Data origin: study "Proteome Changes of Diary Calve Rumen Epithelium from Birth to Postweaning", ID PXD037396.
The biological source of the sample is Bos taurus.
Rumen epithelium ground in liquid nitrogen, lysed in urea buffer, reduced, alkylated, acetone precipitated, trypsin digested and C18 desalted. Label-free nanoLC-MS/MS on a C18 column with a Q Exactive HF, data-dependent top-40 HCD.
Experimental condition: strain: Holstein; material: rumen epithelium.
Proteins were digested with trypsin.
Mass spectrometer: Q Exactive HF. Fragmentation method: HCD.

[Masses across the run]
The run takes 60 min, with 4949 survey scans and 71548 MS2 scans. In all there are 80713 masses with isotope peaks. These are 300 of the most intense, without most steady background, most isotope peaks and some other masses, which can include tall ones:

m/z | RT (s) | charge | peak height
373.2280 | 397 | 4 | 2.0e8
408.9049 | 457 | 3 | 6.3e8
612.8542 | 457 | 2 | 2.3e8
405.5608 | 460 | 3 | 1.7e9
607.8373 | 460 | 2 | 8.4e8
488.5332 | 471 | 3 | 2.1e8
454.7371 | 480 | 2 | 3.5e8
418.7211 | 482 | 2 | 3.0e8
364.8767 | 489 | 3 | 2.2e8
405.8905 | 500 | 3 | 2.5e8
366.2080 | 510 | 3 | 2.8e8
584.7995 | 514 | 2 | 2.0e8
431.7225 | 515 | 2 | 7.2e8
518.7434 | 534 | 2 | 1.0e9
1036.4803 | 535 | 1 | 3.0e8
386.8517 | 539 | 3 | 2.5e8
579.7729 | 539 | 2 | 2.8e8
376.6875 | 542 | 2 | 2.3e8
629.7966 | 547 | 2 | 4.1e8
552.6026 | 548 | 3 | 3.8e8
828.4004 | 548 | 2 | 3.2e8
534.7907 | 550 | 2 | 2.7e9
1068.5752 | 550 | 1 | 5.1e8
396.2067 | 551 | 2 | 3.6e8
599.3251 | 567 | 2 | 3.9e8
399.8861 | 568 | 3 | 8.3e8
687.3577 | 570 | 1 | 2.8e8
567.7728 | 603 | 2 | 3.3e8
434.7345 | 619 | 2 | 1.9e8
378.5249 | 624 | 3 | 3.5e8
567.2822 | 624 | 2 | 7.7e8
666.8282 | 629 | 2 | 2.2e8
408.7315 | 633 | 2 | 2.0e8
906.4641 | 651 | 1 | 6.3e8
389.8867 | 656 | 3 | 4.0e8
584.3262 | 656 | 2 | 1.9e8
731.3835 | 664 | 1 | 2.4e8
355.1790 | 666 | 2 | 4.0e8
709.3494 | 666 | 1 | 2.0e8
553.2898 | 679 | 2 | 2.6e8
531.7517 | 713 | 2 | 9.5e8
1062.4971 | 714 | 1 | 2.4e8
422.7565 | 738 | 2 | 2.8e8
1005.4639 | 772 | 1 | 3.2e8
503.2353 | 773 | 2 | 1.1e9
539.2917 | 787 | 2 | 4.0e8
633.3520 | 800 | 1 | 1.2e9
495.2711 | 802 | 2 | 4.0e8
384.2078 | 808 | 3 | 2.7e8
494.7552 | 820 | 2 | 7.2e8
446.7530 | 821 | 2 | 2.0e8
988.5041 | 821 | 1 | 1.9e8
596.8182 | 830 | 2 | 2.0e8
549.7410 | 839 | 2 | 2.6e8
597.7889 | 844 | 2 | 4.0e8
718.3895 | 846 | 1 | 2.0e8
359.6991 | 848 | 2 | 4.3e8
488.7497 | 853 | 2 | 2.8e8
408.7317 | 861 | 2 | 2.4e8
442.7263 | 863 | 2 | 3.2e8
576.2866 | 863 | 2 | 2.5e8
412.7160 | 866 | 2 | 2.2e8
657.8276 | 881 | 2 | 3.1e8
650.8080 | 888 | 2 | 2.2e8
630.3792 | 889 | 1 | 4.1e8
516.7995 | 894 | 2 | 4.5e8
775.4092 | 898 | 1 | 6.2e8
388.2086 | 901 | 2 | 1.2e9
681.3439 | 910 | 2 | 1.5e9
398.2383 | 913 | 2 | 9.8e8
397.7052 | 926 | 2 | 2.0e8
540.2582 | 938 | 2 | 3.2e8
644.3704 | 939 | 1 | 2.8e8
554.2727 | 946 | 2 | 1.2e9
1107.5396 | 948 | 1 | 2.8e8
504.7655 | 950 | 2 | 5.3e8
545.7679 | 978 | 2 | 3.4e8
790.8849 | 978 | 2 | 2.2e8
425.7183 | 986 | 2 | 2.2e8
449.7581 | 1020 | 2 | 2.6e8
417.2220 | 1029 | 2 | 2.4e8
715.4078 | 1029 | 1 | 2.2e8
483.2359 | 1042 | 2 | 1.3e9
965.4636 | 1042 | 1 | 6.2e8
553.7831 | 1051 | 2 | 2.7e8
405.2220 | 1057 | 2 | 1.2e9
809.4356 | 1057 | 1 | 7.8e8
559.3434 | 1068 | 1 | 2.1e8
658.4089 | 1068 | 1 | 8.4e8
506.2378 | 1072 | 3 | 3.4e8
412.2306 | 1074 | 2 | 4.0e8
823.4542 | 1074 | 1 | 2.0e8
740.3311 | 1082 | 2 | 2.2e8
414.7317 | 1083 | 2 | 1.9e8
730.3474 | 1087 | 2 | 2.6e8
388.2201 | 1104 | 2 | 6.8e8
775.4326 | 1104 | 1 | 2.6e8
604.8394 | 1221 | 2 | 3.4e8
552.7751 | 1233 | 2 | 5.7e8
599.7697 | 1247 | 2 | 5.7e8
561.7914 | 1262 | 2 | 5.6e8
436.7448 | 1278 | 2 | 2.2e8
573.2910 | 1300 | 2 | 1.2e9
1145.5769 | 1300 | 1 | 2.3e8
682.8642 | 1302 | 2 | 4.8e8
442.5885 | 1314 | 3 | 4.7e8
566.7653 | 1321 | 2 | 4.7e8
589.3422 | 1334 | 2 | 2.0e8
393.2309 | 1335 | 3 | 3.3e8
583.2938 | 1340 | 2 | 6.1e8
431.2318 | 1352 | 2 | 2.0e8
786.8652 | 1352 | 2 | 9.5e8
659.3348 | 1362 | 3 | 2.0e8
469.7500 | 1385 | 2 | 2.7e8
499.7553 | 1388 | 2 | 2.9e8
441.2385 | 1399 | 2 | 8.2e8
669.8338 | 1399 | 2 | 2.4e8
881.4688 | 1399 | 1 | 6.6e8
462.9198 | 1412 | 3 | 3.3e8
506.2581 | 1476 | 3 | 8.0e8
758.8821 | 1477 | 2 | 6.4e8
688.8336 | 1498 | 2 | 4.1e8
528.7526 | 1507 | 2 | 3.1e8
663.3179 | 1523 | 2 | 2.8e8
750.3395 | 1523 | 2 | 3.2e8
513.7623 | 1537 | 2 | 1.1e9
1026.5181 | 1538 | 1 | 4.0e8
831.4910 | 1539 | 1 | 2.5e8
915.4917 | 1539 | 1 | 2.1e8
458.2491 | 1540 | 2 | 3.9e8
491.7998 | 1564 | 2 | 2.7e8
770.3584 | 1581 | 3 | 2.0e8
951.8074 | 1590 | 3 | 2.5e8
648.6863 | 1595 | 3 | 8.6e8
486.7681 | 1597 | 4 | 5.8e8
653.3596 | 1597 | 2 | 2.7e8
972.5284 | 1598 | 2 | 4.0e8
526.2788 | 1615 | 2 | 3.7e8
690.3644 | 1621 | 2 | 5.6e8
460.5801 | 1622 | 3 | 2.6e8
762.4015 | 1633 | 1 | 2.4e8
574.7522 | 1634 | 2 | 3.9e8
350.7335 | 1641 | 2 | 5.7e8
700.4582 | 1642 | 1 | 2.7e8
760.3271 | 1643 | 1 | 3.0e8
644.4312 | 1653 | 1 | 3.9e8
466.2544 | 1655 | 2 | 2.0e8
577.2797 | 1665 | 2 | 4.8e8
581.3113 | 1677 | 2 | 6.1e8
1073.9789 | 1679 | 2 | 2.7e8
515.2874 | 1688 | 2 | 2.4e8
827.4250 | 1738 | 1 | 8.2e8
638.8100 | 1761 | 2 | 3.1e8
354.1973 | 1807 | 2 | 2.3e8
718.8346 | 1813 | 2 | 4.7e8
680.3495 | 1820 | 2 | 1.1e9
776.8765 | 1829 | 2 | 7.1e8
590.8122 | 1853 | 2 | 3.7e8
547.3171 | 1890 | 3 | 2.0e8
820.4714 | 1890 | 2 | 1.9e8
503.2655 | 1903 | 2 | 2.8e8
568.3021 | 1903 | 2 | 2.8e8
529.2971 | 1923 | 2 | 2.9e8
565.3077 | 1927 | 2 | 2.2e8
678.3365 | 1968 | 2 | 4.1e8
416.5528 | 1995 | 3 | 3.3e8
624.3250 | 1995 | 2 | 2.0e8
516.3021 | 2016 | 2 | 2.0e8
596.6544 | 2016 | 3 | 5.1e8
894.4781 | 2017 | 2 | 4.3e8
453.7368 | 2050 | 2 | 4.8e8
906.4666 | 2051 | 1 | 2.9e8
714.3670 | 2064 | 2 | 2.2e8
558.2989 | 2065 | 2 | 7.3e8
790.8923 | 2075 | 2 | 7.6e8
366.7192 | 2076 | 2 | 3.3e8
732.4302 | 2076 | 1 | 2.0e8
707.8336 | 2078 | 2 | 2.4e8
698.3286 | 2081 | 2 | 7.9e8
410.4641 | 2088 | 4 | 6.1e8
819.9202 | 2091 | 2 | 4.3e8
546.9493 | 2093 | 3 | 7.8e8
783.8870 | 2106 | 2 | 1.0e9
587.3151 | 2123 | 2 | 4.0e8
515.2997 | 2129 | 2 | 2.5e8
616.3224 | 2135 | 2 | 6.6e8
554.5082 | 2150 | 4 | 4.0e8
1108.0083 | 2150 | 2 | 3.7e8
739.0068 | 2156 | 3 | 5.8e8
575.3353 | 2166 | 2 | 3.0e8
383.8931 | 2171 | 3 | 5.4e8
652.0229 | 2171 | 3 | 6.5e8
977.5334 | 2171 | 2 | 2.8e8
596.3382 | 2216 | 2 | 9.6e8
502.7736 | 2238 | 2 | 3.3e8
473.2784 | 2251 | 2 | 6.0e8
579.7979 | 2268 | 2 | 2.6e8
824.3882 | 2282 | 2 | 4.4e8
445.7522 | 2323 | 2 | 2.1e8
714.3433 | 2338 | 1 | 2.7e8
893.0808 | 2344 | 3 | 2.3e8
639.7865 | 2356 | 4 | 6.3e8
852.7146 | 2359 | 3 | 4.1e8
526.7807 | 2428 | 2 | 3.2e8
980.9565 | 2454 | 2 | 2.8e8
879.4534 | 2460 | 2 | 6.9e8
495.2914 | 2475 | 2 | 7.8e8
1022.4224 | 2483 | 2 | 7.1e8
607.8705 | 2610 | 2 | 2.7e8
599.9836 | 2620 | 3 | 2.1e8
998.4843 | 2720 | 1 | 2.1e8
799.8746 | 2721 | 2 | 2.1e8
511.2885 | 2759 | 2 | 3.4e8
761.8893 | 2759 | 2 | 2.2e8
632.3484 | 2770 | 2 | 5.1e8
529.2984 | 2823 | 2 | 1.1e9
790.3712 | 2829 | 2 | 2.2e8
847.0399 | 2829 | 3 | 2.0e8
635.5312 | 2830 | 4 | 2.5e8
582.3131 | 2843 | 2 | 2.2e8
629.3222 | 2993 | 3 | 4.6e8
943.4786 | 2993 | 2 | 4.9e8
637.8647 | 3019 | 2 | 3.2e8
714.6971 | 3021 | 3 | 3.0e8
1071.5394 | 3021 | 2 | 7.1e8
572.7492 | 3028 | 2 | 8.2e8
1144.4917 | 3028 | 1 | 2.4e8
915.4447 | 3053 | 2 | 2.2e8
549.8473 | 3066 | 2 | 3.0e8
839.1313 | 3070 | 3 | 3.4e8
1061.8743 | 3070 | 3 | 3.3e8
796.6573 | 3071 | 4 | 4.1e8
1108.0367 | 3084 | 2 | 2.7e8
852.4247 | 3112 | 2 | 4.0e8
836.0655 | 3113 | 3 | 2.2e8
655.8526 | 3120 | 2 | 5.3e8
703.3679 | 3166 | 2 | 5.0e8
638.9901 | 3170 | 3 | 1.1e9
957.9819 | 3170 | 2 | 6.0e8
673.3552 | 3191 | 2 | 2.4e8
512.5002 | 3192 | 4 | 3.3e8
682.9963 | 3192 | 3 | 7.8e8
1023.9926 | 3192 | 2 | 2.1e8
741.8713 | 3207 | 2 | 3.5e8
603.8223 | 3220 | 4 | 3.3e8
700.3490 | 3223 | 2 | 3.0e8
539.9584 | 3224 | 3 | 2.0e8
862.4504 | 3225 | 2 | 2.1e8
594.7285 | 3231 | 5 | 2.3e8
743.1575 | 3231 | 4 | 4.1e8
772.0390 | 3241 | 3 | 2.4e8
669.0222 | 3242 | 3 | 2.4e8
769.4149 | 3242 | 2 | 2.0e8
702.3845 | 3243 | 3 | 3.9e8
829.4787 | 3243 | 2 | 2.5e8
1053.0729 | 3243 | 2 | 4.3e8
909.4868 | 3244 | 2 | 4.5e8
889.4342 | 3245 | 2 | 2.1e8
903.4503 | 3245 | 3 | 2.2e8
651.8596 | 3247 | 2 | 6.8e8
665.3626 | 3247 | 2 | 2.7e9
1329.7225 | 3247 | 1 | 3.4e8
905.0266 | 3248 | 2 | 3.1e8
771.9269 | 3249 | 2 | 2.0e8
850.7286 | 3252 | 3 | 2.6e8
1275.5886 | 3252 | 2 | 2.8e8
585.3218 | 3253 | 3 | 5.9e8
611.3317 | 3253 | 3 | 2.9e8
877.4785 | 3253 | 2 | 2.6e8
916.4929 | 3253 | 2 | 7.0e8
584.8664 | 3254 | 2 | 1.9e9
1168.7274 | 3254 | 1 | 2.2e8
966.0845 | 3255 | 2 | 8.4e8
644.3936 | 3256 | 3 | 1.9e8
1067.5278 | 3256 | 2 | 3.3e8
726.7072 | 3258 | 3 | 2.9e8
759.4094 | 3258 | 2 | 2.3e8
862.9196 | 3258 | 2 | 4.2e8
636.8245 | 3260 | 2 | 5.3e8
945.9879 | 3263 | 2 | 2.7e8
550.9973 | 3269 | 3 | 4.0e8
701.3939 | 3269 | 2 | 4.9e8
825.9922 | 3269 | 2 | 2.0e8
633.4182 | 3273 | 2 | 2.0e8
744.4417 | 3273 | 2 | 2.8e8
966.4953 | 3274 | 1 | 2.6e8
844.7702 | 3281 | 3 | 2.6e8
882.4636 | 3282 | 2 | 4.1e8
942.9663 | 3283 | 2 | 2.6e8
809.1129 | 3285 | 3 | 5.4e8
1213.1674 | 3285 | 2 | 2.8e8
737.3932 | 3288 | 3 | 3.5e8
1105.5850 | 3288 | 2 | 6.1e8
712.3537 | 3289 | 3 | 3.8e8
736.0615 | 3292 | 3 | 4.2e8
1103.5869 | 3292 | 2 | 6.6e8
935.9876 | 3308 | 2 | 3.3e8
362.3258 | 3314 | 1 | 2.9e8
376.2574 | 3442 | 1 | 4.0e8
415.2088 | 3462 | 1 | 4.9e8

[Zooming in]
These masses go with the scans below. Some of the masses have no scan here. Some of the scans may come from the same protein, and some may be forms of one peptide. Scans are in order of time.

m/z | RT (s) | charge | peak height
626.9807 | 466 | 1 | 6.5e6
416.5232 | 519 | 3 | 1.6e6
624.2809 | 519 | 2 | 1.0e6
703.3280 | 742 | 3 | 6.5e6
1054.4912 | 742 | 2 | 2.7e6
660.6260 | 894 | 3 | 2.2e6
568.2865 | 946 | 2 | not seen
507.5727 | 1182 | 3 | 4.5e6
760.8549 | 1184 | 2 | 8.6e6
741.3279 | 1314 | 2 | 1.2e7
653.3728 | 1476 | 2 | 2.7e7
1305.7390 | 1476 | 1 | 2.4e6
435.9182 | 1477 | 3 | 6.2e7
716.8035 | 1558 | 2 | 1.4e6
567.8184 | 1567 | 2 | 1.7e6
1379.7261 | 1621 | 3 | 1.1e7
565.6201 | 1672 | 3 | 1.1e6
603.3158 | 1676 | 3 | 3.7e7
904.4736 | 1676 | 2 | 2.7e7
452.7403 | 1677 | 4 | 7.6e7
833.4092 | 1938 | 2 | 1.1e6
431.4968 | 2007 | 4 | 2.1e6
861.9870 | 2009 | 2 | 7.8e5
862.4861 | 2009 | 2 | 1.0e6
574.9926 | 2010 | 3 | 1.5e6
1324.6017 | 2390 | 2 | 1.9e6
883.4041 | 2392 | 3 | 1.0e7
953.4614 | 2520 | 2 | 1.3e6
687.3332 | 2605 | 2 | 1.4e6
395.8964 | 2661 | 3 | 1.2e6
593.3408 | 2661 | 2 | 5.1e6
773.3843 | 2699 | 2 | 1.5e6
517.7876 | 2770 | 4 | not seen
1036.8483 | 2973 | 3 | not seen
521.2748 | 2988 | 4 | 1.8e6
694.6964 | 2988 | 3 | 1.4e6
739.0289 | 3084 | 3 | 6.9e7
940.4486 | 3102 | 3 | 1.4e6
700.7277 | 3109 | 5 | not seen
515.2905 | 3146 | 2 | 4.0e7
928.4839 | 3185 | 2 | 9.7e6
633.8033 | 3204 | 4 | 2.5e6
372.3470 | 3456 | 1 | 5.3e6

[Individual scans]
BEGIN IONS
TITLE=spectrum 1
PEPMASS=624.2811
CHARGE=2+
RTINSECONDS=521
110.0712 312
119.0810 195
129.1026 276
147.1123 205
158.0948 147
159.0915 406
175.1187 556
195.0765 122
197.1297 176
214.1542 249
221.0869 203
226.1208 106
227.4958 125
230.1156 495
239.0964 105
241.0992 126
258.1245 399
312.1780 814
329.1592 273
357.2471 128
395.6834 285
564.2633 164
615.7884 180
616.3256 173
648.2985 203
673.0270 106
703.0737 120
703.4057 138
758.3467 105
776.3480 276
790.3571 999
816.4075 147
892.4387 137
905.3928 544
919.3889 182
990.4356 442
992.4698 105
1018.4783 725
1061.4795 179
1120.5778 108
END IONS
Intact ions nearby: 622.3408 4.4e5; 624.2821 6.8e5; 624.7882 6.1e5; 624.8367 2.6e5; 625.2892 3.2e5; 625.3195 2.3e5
Peptide: WAAEPEHDHR, 99%
Protein: Cytochrome c1, heme protein, mitochondrial (CYC1, P00125)
Peak identities:
mz,ion
110.0712,immonium H
158.0948,y1-NH3
159.0915,immonium W
175.1187,y1
258.1245,b2
312.1780,y2
329.1592,b3
395.6834,y6(2+)
564.2633,y4
790.3571,y6
919.3889,y7
990.4356,y8
1061.4795,y9

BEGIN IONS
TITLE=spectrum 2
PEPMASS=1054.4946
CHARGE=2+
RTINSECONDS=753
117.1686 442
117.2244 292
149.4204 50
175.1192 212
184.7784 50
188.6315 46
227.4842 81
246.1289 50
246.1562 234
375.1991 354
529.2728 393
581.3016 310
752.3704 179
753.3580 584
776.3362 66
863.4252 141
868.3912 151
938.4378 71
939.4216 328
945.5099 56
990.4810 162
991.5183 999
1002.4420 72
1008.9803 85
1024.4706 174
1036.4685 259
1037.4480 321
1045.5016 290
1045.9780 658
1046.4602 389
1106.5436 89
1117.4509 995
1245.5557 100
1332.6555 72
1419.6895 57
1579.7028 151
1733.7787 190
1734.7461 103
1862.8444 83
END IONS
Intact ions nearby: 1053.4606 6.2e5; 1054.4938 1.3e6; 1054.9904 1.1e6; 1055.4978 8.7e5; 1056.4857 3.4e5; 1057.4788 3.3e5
Peptide: KREDC(+57.02)SPEDKPYIDEAR, 99%
Protein: Carboxymethylenebutenolidase homolog (CMBL, F1N2I5)
Peak identities:
mz,ion
175.1192,y1
246.1562,y2
375.1991,y3
529.2728,b4
776.3362,b6
863.4252,y7
991.5183,y8
1002.4420,b8
1045.9780,p-NH3(2+)
1106.5436,y9
1117.4509,b9
1245.5557,b10
1332.6555,y11
1419.6895,y12
1579.7028,y13
1733.7787,b14
1862.8444,b15

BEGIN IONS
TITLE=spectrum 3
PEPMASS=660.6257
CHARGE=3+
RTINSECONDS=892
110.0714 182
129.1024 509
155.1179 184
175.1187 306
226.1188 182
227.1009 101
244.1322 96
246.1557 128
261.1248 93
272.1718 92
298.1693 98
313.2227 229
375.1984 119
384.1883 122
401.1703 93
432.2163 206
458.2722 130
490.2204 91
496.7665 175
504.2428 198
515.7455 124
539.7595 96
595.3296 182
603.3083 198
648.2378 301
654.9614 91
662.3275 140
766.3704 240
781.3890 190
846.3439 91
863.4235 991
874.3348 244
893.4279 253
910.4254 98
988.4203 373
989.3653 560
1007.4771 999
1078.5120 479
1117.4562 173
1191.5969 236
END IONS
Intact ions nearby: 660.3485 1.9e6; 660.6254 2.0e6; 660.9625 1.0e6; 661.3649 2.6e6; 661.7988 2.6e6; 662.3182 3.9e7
Against scan 2, the neutral mass is about 128.12 Da lighter. The peaks in common include that scan's y1, y2, y3 and y7. Shifted by that mass: scan 2's b8 to 874.3348 (b7 here), b10 to 1117.4562 (b9 here).
Peptide: REDC(+57.02)SPEDKPYIDEAR, 99%
Protein: Carboxymethylenebutenolidase homolog (CMBL, F1N2I5)
Peak identities:
mz,ion
175.1187,y1
246.1557,y2
375.1984,y3
432.2163,y7(2+)
490.2204,y4
504.2428,internal-DKPY
603.3083,y5
648.2378,b5
766.3704,y6
846.3439,a7
863.4235,y7
874.3348,b7
989.3653,b8
1117.4562,b9
Apparently also in the isolation window: KLAPEYEAAATR (2+, m/z 660.35): b3 313.2227, y8 910.4254, y9 1007.4771, y10 1078.5120, y11 1191.5969

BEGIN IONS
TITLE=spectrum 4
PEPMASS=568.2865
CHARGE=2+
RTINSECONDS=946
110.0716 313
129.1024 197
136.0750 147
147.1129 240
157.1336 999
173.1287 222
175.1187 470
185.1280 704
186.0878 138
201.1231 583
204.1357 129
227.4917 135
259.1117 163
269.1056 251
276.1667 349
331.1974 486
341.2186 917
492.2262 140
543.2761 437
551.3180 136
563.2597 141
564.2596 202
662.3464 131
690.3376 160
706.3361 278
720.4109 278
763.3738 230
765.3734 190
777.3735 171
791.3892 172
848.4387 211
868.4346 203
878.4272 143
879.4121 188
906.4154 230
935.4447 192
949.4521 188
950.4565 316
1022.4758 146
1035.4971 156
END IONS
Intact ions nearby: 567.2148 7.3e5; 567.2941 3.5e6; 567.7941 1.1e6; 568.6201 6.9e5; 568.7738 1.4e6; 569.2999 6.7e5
Peptide: LSSAAYPDPSK, 99%
Protein: Tyrosine--tRNA ligase, cytoplasmic (YARS1, Q29465)
Peak identities:
mz,ion
129.1024,y1-H2O
136.0750,immonium Y
147.1129,y1
173.1287,a2
201.1231,b2
331.1974,y3
543.2761,y5
662.3464,a7
690.3376,b7
706.3361,y6
777.3735,y7
935.4447,y9
1022.4758,y10

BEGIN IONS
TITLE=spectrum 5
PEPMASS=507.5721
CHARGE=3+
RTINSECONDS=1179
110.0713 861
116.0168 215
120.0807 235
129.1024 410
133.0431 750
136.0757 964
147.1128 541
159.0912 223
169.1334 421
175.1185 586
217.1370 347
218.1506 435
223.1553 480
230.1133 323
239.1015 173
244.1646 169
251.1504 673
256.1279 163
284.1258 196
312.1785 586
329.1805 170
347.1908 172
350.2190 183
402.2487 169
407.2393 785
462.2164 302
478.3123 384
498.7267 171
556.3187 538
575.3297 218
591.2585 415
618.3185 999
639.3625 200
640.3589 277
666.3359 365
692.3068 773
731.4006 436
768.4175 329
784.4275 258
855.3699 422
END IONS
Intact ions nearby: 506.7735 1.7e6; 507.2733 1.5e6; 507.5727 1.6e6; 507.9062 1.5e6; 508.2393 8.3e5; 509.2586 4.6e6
Peptide: HLVGVC(+57.02)YTEDEAK, 99%
Protein: Cytochrome c1, heme protein, mitochondrial (CYC1, P00125)
Peak identities:
mz,ion
110.0713,immonium H
129.1024,y1-H2O
133.0431,immonium C(cam)
136.0757,immonium Y
147.1128,y1
218.1506,y2
223.1553,a2
251.1504,b2
329.1805,y3-H2O
347.1908,y3
350.2190,b3
407.2393,b4
462.2164,y4
591.2585,y5
666.3359,b6
692.3068,y6
855.3699,y7

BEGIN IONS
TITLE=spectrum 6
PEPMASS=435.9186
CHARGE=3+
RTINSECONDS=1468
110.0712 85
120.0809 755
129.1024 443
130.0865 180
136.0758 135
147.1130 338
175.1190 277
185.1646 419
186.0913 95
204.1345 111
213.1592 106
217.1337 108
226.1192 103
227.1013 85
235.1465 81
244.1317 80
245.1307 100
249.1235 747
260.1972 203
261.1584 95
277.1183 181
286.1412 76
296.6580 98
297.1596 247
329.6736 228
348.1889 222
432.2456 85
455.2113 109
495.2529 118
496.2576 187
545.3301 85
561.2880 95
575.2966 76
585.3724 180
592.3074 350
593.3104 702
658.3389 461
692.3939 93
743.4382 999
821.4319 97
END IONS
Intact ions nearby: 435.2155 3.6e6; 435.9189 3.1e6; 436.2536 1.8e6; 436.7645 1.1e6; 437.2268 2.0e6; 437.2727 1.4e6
Peptide: KIDKEFDAVLK, 98%
Protein: Carboxymethylenebutenolidase homolog (CMBL, F1N2I5)
Peak identities:
mz,ion
120.0809,immonium F
129.1024,y1-H2O
130.0865,y1-NH3
147.1130,y1
260.1972,y2
545.3301,y5
692.3939,y6

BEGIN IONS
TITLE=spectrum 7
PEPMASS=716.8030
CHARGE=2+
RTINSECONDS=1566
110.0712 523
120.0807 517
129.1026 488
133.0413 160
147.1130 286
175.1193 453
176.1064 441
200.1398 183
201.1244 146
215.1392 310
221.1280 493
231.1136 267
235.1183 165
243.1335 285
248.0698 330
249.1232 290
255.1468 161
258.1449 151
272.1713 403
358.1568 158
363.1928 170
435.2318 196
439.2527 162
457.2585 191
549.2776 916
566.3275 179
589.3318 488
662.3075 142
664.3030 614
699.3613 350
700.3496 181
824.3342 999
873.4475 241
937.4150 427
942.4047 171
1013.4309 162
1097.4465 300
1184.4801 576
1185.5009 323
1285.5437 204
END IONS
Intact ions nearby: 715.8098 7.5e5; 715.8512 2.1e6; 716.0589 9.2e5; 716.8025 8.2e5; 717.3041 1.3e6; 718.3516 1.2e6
Peptide: FTSC(+57.02)LC(+57.02)N(+0.98)NYPR, 95%
Protein: Prolactin-inducible protein homolog (PIP, P60986)
Peak identities:
mz,ion
120.0807,immonium F
133.0413,immonium C(cam)
175.1193,y1
221.1280,a2
231.1136,b2-H2O
248.0698,internal-SC(+57.02)
249.1232,b2
255.1468,y2-NH3
272.1713,y2
435.2318,y3
549.2776,y4
664.3030,y5
824.3342,y6
937.4150,y7
1097.4465,y8
1184.4801,y9

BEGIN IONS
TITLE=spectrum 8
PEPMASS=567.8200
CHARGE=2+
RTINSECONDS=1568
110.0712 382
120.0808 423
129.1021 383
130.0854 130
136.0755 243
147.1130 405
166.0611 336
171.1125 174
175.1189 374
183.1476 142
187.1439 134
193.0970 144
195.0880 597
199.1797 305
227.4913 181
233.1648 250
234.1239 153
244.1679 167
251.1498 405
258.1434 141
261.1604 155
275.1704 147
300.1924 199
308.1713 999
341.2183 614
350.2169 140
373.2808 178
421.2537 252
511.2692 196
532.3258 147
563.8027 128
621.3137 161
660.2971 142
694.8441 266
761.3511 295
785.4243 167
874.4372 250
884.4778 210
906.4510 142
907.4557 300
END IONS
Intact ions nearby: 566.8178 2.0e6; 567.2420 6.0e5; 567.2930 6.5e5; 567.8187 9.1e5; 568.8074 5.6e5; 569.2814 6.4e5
Peptide: IHVYTFVQK, 99%
Protein: Ectonucleoside triphosphate diphosphohydrolase 5 (ENTPD5, G5E5P3)
Peak identities:
mz,ion
110.0712,immonium H
120.0808,immonium F
129.1021,y1-H2O
130.0854,y1-NH3
136.0755,immonium Y
147.1130,y1
251.1498,b2
258.1434,y2-NH3
261.1604,y4(2+)
275.1704,y2
350.2169,b3
511.2692,y8(2+)
785.4243,y6
884.4778,y7

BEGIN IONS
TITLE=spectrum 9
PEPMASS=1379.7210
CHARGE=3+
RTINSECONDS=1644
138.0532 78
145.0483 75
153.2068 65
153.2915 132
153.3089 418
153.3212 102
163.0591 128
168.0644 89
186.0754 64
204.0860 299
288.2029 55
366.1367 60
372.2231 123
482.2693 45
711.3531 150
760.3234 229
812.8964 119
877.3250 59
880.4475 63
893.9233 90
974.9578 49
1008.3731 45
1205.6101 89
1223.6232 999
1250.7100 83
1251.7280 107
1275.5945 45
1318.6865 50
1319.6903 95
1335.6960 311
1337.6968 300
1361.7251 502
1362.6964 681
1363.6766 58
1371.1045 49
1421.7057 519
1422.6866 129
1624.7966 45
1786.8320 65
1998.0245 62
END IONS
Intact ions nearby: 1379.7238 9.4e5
Peptide: no reliable match

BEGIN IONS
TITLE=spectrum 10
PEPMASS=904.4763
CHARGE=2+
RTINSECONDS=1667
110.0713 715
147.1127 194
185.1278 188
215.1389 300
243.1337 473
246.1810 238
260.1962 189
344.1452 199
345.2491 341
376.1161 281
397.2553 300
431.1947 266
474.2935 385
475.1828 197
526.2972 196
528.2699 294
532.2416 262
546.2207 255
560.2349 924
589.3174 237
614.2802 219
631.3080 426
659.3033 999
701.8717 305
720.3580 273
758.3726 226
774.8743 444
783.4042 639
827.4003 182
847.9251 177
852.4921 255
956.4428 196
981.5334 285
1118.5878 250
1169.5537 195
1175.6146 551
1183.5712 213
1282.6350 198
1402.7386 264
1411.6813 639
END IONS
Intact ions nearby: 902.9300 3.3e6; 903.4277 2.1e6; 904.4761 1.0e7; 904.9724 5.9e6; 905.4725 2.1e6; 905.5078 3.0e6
Peptide: IEYGGLGHEVQVEHIK, 99%
Protein: Carboxymethylenebutenolidase homolog (CMBL, F1N2I5)
Peak identities:
mz,ion
110.0713,immonium H
147.1127,y1
215.1389,a2
243.1337,b2
260.1962,y2
397.2553,y3
526.2972,y4
701.8717,y13(2+)
774.8743,b14(2+)
783.4042,y14(2+)
827.4003,b8
847.9251,y15(2+)
852.4921,y7
956.4428,b9
981.5334,y8
1118.5878,y9
1175.6146,y10
1183.5712,b11
1282.6350,b12
1402.7386,y13
1411.6813,b13

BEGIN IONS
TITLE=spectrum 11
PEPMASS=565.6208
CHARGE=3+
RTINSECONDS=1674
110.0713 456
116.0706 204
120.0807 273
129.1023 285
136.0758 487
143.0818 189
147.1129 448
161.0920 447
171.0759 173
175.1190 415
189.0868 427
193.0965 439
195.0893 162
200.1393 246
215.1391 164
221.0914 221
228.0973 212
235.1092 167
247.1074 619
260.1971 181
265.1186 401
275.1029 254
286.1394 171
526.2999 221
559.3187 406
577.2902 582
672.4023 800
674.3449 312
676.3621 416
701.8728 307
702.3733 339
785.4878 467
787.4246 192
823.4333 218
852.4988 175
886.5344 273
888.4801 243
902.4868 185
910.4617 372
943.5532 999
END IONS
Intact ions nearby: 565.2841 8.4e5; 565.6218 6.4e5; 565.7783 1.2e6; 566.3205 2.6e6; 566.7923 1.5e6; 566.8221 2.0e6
Against scan 10, the neutral mass is about 113.10 Da lighter. Recurring here: that scan's y1, y2, y4, y7 and y13(2+).
Peptide: EYGGLGHEVQVEHIK, 90%
Protein: Carboxymethylenebutenolidase homolog (CMBL, F1N2I5)
Peak identities:
mz,ion
110.0713,immonium H
129.1023,y1-H2O
136.0758,immonium Y
147.1129,y1
260.1971,y2
265.1186,a2
275.1029,b2-H2O
526.2999,y4
701.8728,y13(2+)
702.3733,y13(2+) 13C
852.4988,y7

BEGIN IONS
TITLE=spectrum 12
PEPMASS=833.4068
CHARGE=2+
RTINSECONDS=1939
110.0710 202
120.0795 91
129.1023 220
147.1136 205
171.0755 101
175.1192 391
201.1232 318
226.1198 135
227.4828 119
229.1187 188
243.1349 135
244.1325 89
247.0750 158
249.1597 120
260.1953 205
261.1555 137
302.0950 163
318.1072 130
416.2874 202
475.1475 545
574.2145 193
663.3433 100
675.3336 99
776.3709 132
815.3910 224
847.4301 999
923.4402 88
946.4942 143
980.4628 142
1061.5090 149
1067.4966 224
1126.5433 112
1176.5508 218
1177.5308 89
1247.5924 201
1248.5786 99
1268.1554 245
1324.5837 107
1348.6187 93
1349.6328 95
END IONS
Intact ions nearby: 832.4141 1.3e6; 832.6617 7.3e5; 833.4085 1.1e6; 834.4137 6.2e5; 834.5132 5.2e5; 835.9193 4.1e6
Peptide: EVLEQSGFTADDINK, 99%
Protein: Heat shock 70 kDa protein 14 (HSPA14, Q2YDD0)
Peak identities:
mz,ion
120.0795,immonium F
129.1023,y1-H2O
147.1136,y1
201.1232,a2
229.1187,b2
244.1325,y2-NH3
261.1555,y2
302.0950,internal-ADD
675.3336,y6
776.3709,y7
923.4402,y8
980.4628,y9
1067.4966,y10
1177.5308,b11
1324.5837,y12

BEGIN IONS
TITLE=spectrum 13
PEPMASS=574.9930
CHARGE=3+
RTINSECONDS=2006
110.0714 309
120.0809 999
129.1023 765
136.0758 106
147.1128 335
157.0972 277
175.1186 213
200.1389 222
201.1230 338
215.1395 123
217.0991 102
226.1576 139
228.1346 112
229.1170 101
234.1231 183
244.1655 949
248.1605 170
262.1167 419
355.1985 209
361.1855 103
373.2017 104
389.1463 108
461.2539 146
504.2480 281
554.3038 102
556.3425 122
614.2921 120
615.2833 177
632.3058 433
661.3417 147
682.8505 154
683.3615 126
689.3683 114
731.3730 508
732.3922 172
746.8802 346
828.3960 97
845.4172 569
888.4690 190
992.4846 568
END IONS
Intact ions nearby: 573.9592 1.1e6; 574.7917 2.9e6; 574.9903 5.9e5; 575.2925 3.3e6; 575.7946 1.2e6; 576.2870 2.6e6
Peptide: NIDHHILHVAVDVIK, 90%
Protein: Prostaglandin G/H synthase 1 (PTGS1, O62664)
Peak identities:
mz,ion
110.0714,immonium H
129.1023,y1-H2O
147.1128,y1
200.1389,a2
228.1346,b2
556.3425,y5-NH3
682.8505,b12(2+)
732.3922,b13(2+)

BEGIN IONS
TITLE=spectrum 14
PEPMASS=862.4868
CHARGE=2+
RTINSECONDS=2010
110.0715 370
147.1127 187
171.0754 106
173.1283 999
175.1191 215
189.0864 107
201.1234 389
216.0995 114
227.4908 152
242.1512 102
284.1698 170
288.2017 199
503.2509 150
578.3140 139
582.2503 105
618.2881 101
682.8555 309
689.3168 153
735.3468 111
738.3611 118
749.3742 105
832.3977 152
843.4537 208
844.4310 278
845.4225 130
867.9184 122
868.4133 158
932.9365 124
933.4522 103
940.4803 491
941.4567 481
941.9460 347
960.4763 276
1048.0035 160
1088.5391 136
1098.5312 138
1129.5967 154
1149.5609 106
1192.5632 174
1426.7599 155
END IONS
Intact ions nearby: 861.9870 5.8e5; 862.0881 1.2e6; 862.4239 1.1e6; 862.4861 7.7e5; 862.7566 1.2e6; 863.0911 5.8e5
Peptide: NIDHHILHVAVDVIK with an M+1 precursor, 35%; or anything else, 65%
Protein: Prostaglandin G/H synthase 1 (PTGS1, O62664), if the peptide is right
Peak identities:
mz,ion
110.0715,immonium H
147.1127,y1
682.8555,b12(2+)
843.4537,b7

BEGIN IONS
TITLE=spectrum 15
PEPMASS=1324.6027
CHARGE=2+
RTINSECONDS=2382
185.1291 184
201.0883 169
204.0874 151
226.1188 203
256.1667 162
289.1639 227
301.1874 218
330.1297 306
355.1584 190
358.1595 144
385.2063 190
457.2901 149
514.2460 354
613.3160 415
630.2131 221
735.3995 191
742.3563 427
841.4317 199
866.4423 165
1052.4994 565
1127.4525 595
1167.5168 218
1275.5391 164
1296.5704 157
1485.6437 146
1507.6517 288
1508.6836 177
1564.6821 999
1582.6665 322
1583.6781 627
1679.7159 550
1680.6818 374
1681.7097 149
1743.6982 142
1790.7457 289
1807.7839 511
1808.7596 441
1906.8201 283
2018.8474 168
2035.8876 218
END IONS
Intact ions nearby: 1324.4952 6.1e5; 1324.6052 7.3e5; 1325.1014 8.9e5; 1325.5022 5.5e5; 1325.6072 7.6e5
Peptide: ALAEEVEVQDGPNEDGEMFMRPGK, 99%
Protein: Cytochrome c1, heme protein, mitochondrial (CYC1, P00125)
Peak identities:
mz,ion
185.1291,b2
201.0883,internal-AE
256.1667,b3
301.1874,y3
330.1297,internal-AEE
358.1595,internal-EEV
385.2063,b4
457.2901,y4
514.2460,b5
613.3160,b6
735.3995,y6
742.3563,b7
841.4317,b8
866.4423,y7
1052.4994,y9
1167.5168,y10
1296.5704,y11
1507.6517,y13
1564.6821,y14
1679.7159,y15
1790.7457,y16-NH3
1807.7839,y16
1906.8201,y17
2018.8474,y18-NH3
2035.8876,y18

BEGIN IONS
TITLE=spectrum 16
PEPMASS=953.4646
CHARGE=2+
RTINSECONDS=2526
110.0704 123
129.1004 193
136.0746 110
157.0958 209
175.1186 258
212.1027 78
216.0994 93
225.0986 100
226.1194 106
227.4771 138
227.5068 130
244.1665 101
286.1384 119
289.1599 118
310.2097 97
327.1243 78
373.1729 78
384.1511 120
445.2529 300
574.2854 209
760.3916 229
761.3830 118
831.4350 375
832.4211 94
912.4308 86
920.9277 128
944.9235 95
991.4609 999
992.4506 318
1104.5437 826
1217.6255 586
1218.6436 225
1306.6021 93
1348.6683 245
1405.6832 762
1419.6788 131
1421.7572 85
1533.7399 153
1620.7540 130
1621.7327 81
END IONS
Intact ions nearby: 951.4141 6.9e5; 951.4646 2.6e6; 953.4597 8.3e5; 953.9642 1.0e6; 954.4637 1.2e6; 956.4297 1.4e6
Peptide: GVESQGMLLC(+57.02)ASVEGVNR, 99%
Protein: a variant or close relative of Tyrosine--tRNA ligase, cytoplasmic (YARS1, Q29465)
Peak identities:
mz,ion
129.1004,a2
157.0958,b2
175.1186,y1
286.1384,b3
289.1599,y2
373.1729,b4
445.2529,y4
574.2854,y5
760.3916,y7
831.4350,y8
991.4609,y9
1104.5437,y10
1217.6255,y11
1348.6683,y12
1405.6832,y13
1533.7399,y14
1620.7540,y15

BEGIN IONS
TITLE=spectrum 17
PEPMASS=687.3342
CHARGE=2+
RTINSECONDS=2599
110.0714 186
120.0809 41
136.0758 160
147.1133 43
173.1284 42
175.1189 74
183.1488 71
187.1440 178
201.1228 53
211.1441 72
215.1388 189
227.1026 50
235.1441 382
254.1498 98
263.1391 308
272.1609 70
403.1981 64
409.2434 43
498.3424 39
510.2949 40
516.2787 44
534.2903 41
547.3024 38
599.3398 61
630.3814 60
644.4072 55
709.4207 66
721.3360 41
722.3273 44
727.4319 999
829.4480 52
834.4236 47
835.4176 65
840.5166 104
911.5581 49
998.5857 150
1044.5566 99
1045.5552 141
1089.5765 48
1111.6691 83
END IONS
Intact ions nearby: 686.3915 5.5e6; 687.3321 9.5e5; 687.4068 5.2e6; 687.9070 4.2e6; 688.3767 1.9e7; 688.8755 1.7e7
Peptide: no reliable match

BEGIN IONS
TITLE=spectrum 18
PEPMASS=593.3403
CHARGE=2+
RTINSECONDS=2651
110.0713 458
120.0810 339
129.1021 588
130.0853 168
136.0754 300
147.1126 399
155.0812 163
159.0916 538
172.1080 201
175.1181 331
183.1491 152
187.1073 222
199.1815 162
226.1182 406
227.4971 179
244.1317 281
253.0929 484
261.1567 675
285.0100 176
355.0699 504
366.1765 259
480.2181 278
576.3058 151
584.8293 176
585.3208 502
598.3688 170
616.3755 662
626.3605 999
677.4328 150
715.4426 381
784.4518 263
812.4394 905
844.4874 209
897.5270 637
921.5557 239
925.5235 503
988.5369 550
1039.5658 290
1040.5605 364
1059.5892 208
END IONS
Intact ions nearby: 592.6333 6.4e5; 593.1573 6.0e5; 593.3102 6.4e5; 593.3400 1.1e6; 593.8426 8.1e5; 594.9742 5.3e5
Peptide: RNLLEWLNK, 99%
Protein: Carboxymethylenebutenolidase homolog (CMBL, F1N2I5)
Peak identities:
mz,ion
129.1021,y1-H2O
130.0853,y1-NH3
147.1126,y1
159.0916,immonium W
244.1317,y2-NH3
261.1567,y2
584.8293,p-NH3(2+)
598.3688,a5
626.3605,b5
812.4394,b6
897.5270,a7
925.5235,b7
1039.5658,b8
1040.5605,b8 13C

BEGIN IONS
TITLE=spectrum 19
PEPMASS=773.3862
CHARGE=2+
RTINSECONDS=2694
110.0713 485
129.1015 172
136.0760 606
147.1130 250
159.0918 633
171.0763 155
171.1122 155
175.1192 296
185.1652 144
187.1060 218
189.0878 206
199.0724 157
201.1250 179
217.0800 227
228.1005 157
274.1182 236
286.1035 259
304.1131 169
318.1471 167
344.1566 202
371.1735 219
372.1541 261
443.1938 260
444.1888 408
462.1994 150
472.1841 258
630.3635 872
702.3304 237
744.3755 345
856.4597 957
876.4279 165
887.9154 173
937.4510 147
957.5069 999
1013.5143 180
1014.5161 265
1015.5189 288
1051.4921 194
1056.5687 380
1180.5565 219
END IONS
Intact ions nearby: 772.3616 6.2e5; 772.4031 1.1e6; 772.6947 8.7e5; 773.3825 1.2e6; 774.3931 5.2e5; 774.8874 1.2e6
Peptide: ESSWVTPEPC(+57.02)LLK, 99%
Protein: IQ motif containing GTPase activating protein 2 (IQGAP2, A0AAA9TLU6)
Peak identities:
mz,ion
129.1015,y1-H2O
147.1130,y1
159.0918,immonium W
189.0878,a2
199.0724,b2-H2O
201.1250,internal-VT
217.0800,b2
274.1182,internal-SW
286.1035,b3-H2O
304.1131,b3
371.1735,internal-PC(+57.02)L
472.1841,b4-H2O
630.3635,y5
856.4597,y7
957.5069,y8
1056.5687,y9

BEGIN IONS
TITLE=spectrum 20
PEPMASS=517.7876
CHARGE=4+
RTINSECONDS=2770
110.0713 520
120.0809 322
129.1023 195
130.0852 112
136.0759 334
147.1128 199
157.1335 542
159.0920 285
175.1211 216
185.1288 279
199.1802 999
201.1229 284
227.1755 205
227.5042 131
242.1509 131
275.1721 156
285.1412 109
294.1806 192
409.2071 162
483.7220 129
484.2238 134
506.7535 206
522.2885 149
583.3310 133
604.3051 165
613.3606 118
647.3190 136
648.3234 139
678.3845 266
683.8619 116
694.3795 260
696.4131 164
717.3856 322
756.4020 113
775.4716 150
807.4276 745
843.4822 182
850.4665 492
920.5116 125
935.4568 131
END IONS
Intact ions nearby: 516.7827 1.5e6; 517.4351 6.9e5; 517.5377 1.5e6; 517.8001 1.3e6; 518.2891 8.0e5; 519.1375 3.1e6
Peptide: TTLRPSPSFVHFLLTHGR with an M+2 precursor, 60%; or anything else, 40%
Protein: Prostaglandin G/H synthase 1 (PTGS1, O62664), if the peptide is right
Peak identities:
mz,ion
110.0713,immonium H
120.0809,immonium F
175.1211,y1
583.3310,y5
696.4131,y6
843.4822,y7

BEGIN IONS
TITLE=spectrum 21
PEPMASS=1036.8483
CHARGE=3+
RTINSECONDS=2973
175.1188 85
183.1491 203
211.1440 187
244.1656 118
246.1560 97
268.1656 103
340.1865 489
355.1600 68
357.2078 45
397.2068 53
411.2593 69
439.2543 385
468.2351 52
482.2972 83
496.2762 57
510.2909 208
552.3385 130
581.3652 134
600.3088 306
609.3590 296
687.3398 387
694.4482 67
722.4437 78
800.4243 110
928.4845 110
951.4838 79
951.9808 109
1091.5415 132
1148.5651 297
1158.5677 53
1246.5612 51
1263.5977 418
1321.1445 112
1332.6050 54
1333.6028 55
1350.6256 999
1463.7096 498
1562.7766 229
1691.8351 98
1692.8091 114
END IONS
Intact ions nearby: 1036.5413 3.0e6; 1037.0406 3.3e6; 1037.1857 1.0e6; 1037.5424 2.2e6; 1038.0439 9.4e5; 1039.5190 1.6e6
Peptide: LPEQPVEGPSEIADSSMTRPQEMLELPK, 60%; or anything else, 40%
Protein: Protein SON (SON, F1MYN8), if the peptide is right
Peak identities:
mz,ion
183.1491,a2
211.1440,b2
244.1656,y2
340.1865,b3
355.1600,internal-PEQ
581.3652,y5-H2O
1158.5677,y21(2+)
1321.1445,y24(2+)

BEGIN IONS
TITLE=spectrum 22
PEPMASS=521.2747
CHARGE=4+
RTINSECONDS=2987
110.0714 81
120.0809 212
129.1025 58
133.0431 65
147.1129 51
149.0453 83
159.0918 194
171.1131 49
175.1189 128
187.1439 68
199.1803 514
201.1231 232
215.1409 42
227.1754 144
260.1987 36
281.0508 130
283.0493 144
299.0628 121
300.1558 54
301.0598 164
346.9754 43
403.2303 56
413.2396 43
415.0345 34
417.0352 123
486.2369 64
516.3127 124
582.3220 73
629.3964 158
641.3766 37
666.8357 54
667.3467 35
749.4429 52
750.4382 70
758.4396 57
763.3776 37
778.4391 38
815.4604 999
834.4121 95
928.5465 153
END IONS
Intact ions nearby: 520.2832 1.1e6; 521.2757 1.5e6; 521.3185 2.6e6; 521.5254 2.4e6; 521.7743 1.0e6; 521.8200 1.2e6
Peptide: IGVVGFC(+57.02)WGGTAVHHLMLK, 90%
Protein: Carboxymethylenebutenolidase homolog (CMBL, F1N2I5)
Peak identities:
mz,ion
110.0714,immonium H
120.0809,immonium F
129.1025,y1-H2O
133.0431,immonium C(cam)
147.1129,y1
159.0918,immonium W
171.1131,b2
260.1987,y2
582.3220,y11(2+)
641.3766,y5
778.4391,y6
Apparently also in the isolation window: LLGELLLDR (2+, m/z 521.32): y1 175.1189, b2 227.1754, y3 403.2303, b4 413.2396, y4 516.3127, y5 629.3964, y6 758.4396, y7 815.4604, y8 928.5465

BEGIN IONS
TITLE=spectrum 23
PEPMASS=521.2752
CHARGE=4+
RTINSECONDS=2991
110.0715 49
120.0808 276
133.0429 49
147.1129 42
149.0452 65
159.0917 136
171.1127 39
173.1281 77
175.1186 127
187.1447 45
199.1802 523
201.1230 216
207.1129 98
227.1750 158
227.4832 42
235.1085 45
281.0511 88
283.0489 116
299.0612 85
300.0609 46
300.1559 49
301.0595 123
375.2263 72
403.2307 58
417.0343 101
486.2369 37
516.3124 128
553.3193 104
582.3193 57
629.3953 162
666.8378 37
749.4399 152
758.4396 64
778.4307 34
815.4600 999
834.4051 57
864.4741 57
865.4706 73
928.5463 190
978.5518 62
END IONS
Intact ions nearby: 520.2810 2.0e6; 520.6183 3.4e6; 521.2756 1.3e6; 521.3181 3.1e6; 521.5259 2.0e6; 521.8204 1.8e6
The same precursor as scan 22 and at about the same time. Recurring here: that scan's b2, y1, y6 and y11(2+).
Peptide: IGVVGFC(+57.02)WGGTAVHHLMLK, 60%; or anything else, 40%
Protein: Carboxymethylenebutenolidase homolog (CMBL, F1N2I5), if the peptide is right
Peak identities:
mz,ion
110.0715,immonium H
120.0808,immonium F
133.0429,immonium C(cam)
147.1129,y1
159.0917,immonium W
171.1127,b2
582.3193,y11(2+)
666.8378,y12-NH3(2+)
778.4307,y6
Apparently also in the isolation window: LLGELLLDR (2+, m/z 521.32): y1 175.1186, b2 227.1750, y3 403.2307, y4 516.3124, y5 629.3953, y6 758.4396, y7 815.4600, y8 928.5463

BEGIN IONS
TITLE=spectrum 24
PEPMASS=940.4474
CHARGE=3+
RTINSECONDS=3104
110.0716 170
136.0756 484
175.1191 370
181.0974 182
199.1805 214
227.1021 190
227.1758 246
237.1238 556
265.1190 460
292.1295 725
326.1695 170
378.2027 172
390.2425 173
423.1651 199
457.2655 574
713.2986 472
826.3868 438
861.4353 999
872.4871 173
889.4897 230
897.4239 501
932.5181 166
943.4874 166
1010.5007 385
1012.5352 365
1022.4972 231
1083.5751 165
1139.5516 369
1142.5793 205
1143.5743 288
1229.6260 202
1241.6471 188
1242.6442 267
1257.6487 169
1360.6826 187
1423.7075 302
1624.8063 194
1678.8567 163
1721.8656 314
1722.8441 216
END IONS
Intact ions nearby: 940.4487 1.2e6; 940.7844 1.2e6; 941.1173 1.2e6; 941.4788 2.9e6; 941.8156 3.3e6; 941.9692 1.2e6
Peptide: YQMLNGEVYPPSVEEAPVLMHYPR, 90%
Protein: Prostaglandin G/H synthase 1 (PTGS1, O62664)
Peak identities:
mz,ion
110.0716,immonium H
136.0756,immonium Y
175.1191,y1
292.1295,b2
423.1651,b3
861.4353,y15(2+)
1012.5352,y8
1083.5751,y9
1423.7075,y12-NH3
1624.8063,y14
1721.8656,y15

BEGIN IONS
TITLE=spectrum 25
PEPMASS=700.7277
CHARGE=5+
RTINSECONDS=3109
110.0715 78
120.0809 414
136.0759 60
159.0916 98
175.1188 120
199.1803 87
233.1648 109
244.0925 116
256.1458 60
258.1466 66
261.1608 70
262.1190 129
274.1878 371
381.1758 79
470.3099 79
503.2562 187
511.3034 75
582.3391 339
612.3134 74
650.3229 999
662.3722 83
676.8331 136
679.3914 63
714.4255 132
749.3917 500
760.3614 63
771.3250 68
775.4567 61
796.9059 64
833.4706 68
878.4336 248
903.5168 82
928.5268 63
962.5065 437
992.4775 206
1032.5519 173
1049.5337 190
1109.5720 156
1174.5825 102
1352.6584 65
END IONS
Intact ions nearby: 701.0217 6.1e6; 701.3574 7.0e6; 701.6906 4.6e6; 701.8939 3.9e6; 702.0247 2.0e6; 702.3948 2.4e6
Peptide: (-17.03)-QENM(+15.99)HFEVC(+57.02)PWSSYLTGAWKPDTEHPVVR, 60%; or anything else, 40%
Protein: Adenosine deaminase (ADA, P56658), if the peptide is right
Peak identities:
mz,ion
110.0715,immonium H
120.0809,immonium F
136.0759,immonium Y
159.0916,immonium W
175.1188,y1
274.1878,y2
470.3099,y4
796.9059,y14(2+)
1049.5337,y9

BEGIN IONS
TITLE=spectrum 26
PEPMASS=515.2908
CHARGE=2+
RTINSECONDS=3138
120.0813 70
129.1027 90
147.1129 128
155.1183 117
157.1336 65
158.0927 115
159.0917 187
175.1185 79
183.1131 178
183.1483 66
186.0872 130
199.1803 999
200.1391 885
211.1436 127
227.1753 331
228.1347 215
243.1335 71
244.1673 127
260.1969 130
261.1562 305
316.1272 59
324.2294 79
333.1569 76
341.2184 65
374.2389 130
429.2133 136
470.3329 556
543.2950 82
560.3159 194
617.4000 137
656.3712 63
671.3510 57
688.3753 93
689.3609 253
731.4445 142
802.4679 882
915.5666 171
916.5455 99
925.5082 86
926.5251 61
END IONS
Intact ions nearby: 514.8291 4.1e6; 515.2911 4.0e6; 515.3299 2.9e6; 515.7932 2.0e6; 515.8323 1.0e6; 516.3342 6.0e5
Peptide: NLLEWLNK, 99%
Protein: Carboxymethylenebutenolidase homolog (CMBL, F1N2I5)
Peak identities:
mz,ion
129.1027,y1-H2O
147.1129,y1
159.0917,immonium W
200.1391,a2
228.1347,b2
261.1562,y2
341.2184,b3
374.2389,y3
429.2133,internal-LEW
543.2950,y4-NH3
560.3159,y4
671.3510,y5-H2O
689.3609,y5

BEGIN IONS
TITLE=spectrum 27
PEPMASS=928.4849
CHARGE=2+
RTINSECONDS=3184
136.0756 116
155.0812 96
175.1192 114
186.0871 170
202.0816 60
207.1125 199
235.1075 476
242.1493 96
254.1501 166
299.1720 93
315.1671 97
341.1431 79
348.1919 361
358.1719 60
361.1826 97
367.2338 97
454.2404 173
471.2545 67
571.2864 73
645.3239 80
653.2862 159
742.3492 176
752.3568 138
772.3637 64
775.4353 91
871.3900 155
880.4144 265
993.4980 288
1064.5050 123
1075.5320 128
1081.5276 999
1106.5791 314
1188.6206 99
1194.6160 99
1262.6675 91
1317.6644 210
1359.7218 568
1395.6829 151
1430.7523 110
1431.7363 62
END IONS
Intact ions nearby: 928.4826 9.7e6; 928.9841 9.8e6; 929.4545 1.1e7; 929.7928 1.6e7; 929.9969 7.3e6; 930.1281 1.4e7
Peptide: AYLLSNIPIEGNFNYK, 99%
Protein: Prolactin-inducible protein homolog (PIP, P60986)
Peak identities:
mz,ion
136.0756,immonium Y
202.0816,internal-SN
207.1125,a2
235.1075,b2
315.1671,internal-LSN
348.1919,b3
571.2864,y4
645.3239,b6-NH3
742.3492,y6
775.4353,b7
871.3900,y7
1064.5050,y9-NH3
1081.5276,y9
1194.6160,y10
1395.6829,y12

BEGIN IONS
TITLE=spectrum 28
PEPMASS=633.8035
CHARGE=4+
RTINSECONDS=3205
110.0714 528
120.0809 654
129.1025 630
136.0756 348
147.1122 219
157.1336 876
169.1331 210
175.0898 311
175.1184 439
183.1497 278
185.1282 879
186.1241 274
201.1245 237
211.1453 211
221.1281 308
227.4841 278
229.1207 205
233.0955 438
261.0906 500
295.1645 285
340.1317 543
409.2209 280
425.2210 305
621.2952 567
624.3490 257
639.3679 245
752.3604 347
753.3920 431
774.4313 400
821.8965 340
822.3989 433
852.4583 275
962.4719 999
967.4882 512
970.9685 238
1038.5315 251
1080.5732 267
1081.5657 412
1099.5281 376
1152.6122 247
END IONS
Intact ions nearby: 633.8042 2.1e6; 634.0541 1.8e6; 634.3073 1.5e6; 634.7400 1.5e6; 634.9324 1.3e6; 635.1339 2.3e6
Peptide: IAMEFNQLYHWHPLMPDSFR, 90%
Protein: Prostaglandin G/H synthase 1 (PTGS1, O62664)
Peak identities:
mz,ion
110.0714,immonium H
120.0809,immonium F
136.0756,immonium Y
157.1336,a2
175.1184,y1
185.1282,b2
409.2209,y3
621.2952,y5
962.4719,y8
970.9685,y15(2+)
1099.5281,y9

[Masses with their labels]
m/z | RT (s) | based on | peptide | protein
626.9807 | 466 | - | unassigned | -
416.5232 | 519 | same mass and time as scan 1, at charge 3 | WAAEPEHDHR | CYC1
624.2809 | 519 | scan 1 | WAAEPEHDHR | CYC1
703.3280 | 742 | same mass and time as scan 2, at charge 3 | KREDC(+57.02)SPEDKPYIDEAR | CMBL
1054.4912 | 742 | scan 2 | KREDC(+57.02)SPEDKPYIDEAR | CMBL
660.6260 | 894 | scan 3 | REDC(+57.02)SPEDKPYIDEAR | CMBL
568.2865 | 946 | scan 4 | LSSAAYPDPSK | YARS1
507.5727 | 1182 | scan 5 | HLVGVC(+57.02)YTEDEAK | CYC1
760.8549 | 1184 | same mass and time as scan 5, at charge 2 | HLVGVC(+57.02)YTEDEAK | CYC1
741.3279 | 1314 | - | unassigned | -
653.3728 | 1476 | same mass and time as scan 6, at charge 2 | KIDKEFDAVLK | CMBL
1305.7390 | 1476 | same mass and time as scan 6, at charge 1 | KIDKEFDAVLK | CMBL
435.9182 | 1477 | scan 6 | KIDKEFDAVLK | CMBL
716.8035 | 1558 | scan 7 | FTSC(+57.02)LC(+57.02)N(+0.98)NYPR | PIP
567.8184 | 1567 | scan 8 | IHVYTFVQK | ENTPD5
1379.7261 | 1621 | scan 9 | unassigned | -
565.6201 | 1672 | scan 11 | EYGGLGHEVQVEHIK | CMBL
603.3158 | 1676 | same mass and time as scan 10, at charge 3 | IEYGGLGHEVQVEHIK | CMBL
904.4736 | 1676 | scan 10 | IEYGGLGHEVQVEHIK | CMBL
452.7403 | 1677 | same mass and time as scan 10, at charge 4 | IEYGGLGHEVQVEHIK | CMBL
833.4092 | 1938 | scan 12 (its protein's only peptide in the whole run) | EVLEQSGFTADDINK | HSPA14 (rests on one peptide)
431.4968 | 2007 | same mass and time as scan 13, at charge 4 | NIDHHILHVAVDVIK | PTGS1
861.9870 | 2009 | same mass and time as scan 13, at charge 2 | NIDHHILHVAVDVIK | PTGS1
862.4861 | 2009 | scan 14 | NIDHHILHVAVDVIK with an M+1 precursor (only a guess) | PTGS1, if the peptide is right
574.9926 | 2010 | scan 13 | NIDHHILHVAVDVIK | PTGS1
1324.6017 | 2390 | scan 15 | ALAEEVEVQDGPNEDGEMFMRPGK | CYC1
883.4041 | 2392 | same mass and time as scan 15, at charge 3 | ALAEEVEVQDGPNEDGEMFMRPGK | CYC1
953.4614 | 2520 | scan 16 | GVESQGMLLC(+57.02)ASVEGVNR | a variant or close relative of YARS1
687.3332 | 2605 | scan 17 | unassigned | -
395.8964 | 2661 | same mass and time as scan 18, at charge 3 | RNLLEWLNK | CMBL
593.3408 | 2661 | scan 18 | RNLLEWLNK | CMBL
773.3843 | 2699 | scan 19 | ESSWVTPEPC(+57.02)LLK | IQGAP2
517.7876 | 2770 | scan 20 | TTLRPSPSFVHFLLTHGR with an M+2 precursor (uncertain) | PTGS1, if the peptide is right
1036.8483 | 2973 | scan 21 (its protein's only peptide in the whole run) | LPEQPVEGPSEIADSSMTRPQEMLELPK (uncertain) | SON, if the peptide is right (rests on one peptide)
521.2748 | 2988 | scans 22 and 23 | IGVVGFC(+57.02)WGGTAVHHLMLK | CMBL
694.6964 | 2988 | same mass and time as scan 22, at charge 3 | IGVVGFC(+57.02)WGGTAVHHLMLK | CMBL
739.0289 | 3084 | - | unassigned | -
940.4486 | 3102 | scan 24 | YQMLNGEVYPPSVEEAPVLMHYPR | PTGS1
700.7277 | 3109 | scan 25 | (-17.03)-QENM(+15.99)HFEVC(+57.02)PWSSYLTGAWKPDTEHPVVR (uncertain) | ADA, if the peptide is right
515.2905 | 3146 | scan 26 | NLLEWLNK | CMBL
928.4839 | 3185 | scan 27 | AYLLSNIPIEGNFNYK | PIP
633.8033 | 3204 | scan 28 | IAMEFNQLYHWHPLMPDSFR | PTGS1
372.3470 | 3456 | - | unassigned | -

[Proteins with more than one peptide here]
- Scans 1, 5 and 15: 3 peptides of Cytochrome c1, heme protein, mitochondrial (CYC1, P00125). These scans cover residues 134-170 and 276-285 of its 325 residues.
- Scans 2, 3, 6, 10, 11, 18, 22 and 26: 8 peptides of Carboxymethylenebutenolidase homolog (CMBL, F1N2I5). These scans cover residues 16-31, 105-115, 126-144 and 218-243 of its 245 residues. Scan 23 may belong here too.
- Scans 4 and 16: 2 peptides of Tyrosine--tRNA ligase, cytoplasmic (YARS1, Q29465) or of its close relatives.
- Scans 7 and 27: 2 peptides of Prolactin-inducible protein homolog (PIP, P60986). These scans cover residues 71-97 of its 145 residues.
- Scans 13, 24 and 28: 3 peptides of Prostaglandin G/H synthase 1 (PTGS1, O62664). These scans cover residues 254-277, 377-396 and 439-453 of its 600 residues. Scans 14 and 20 may belong here too.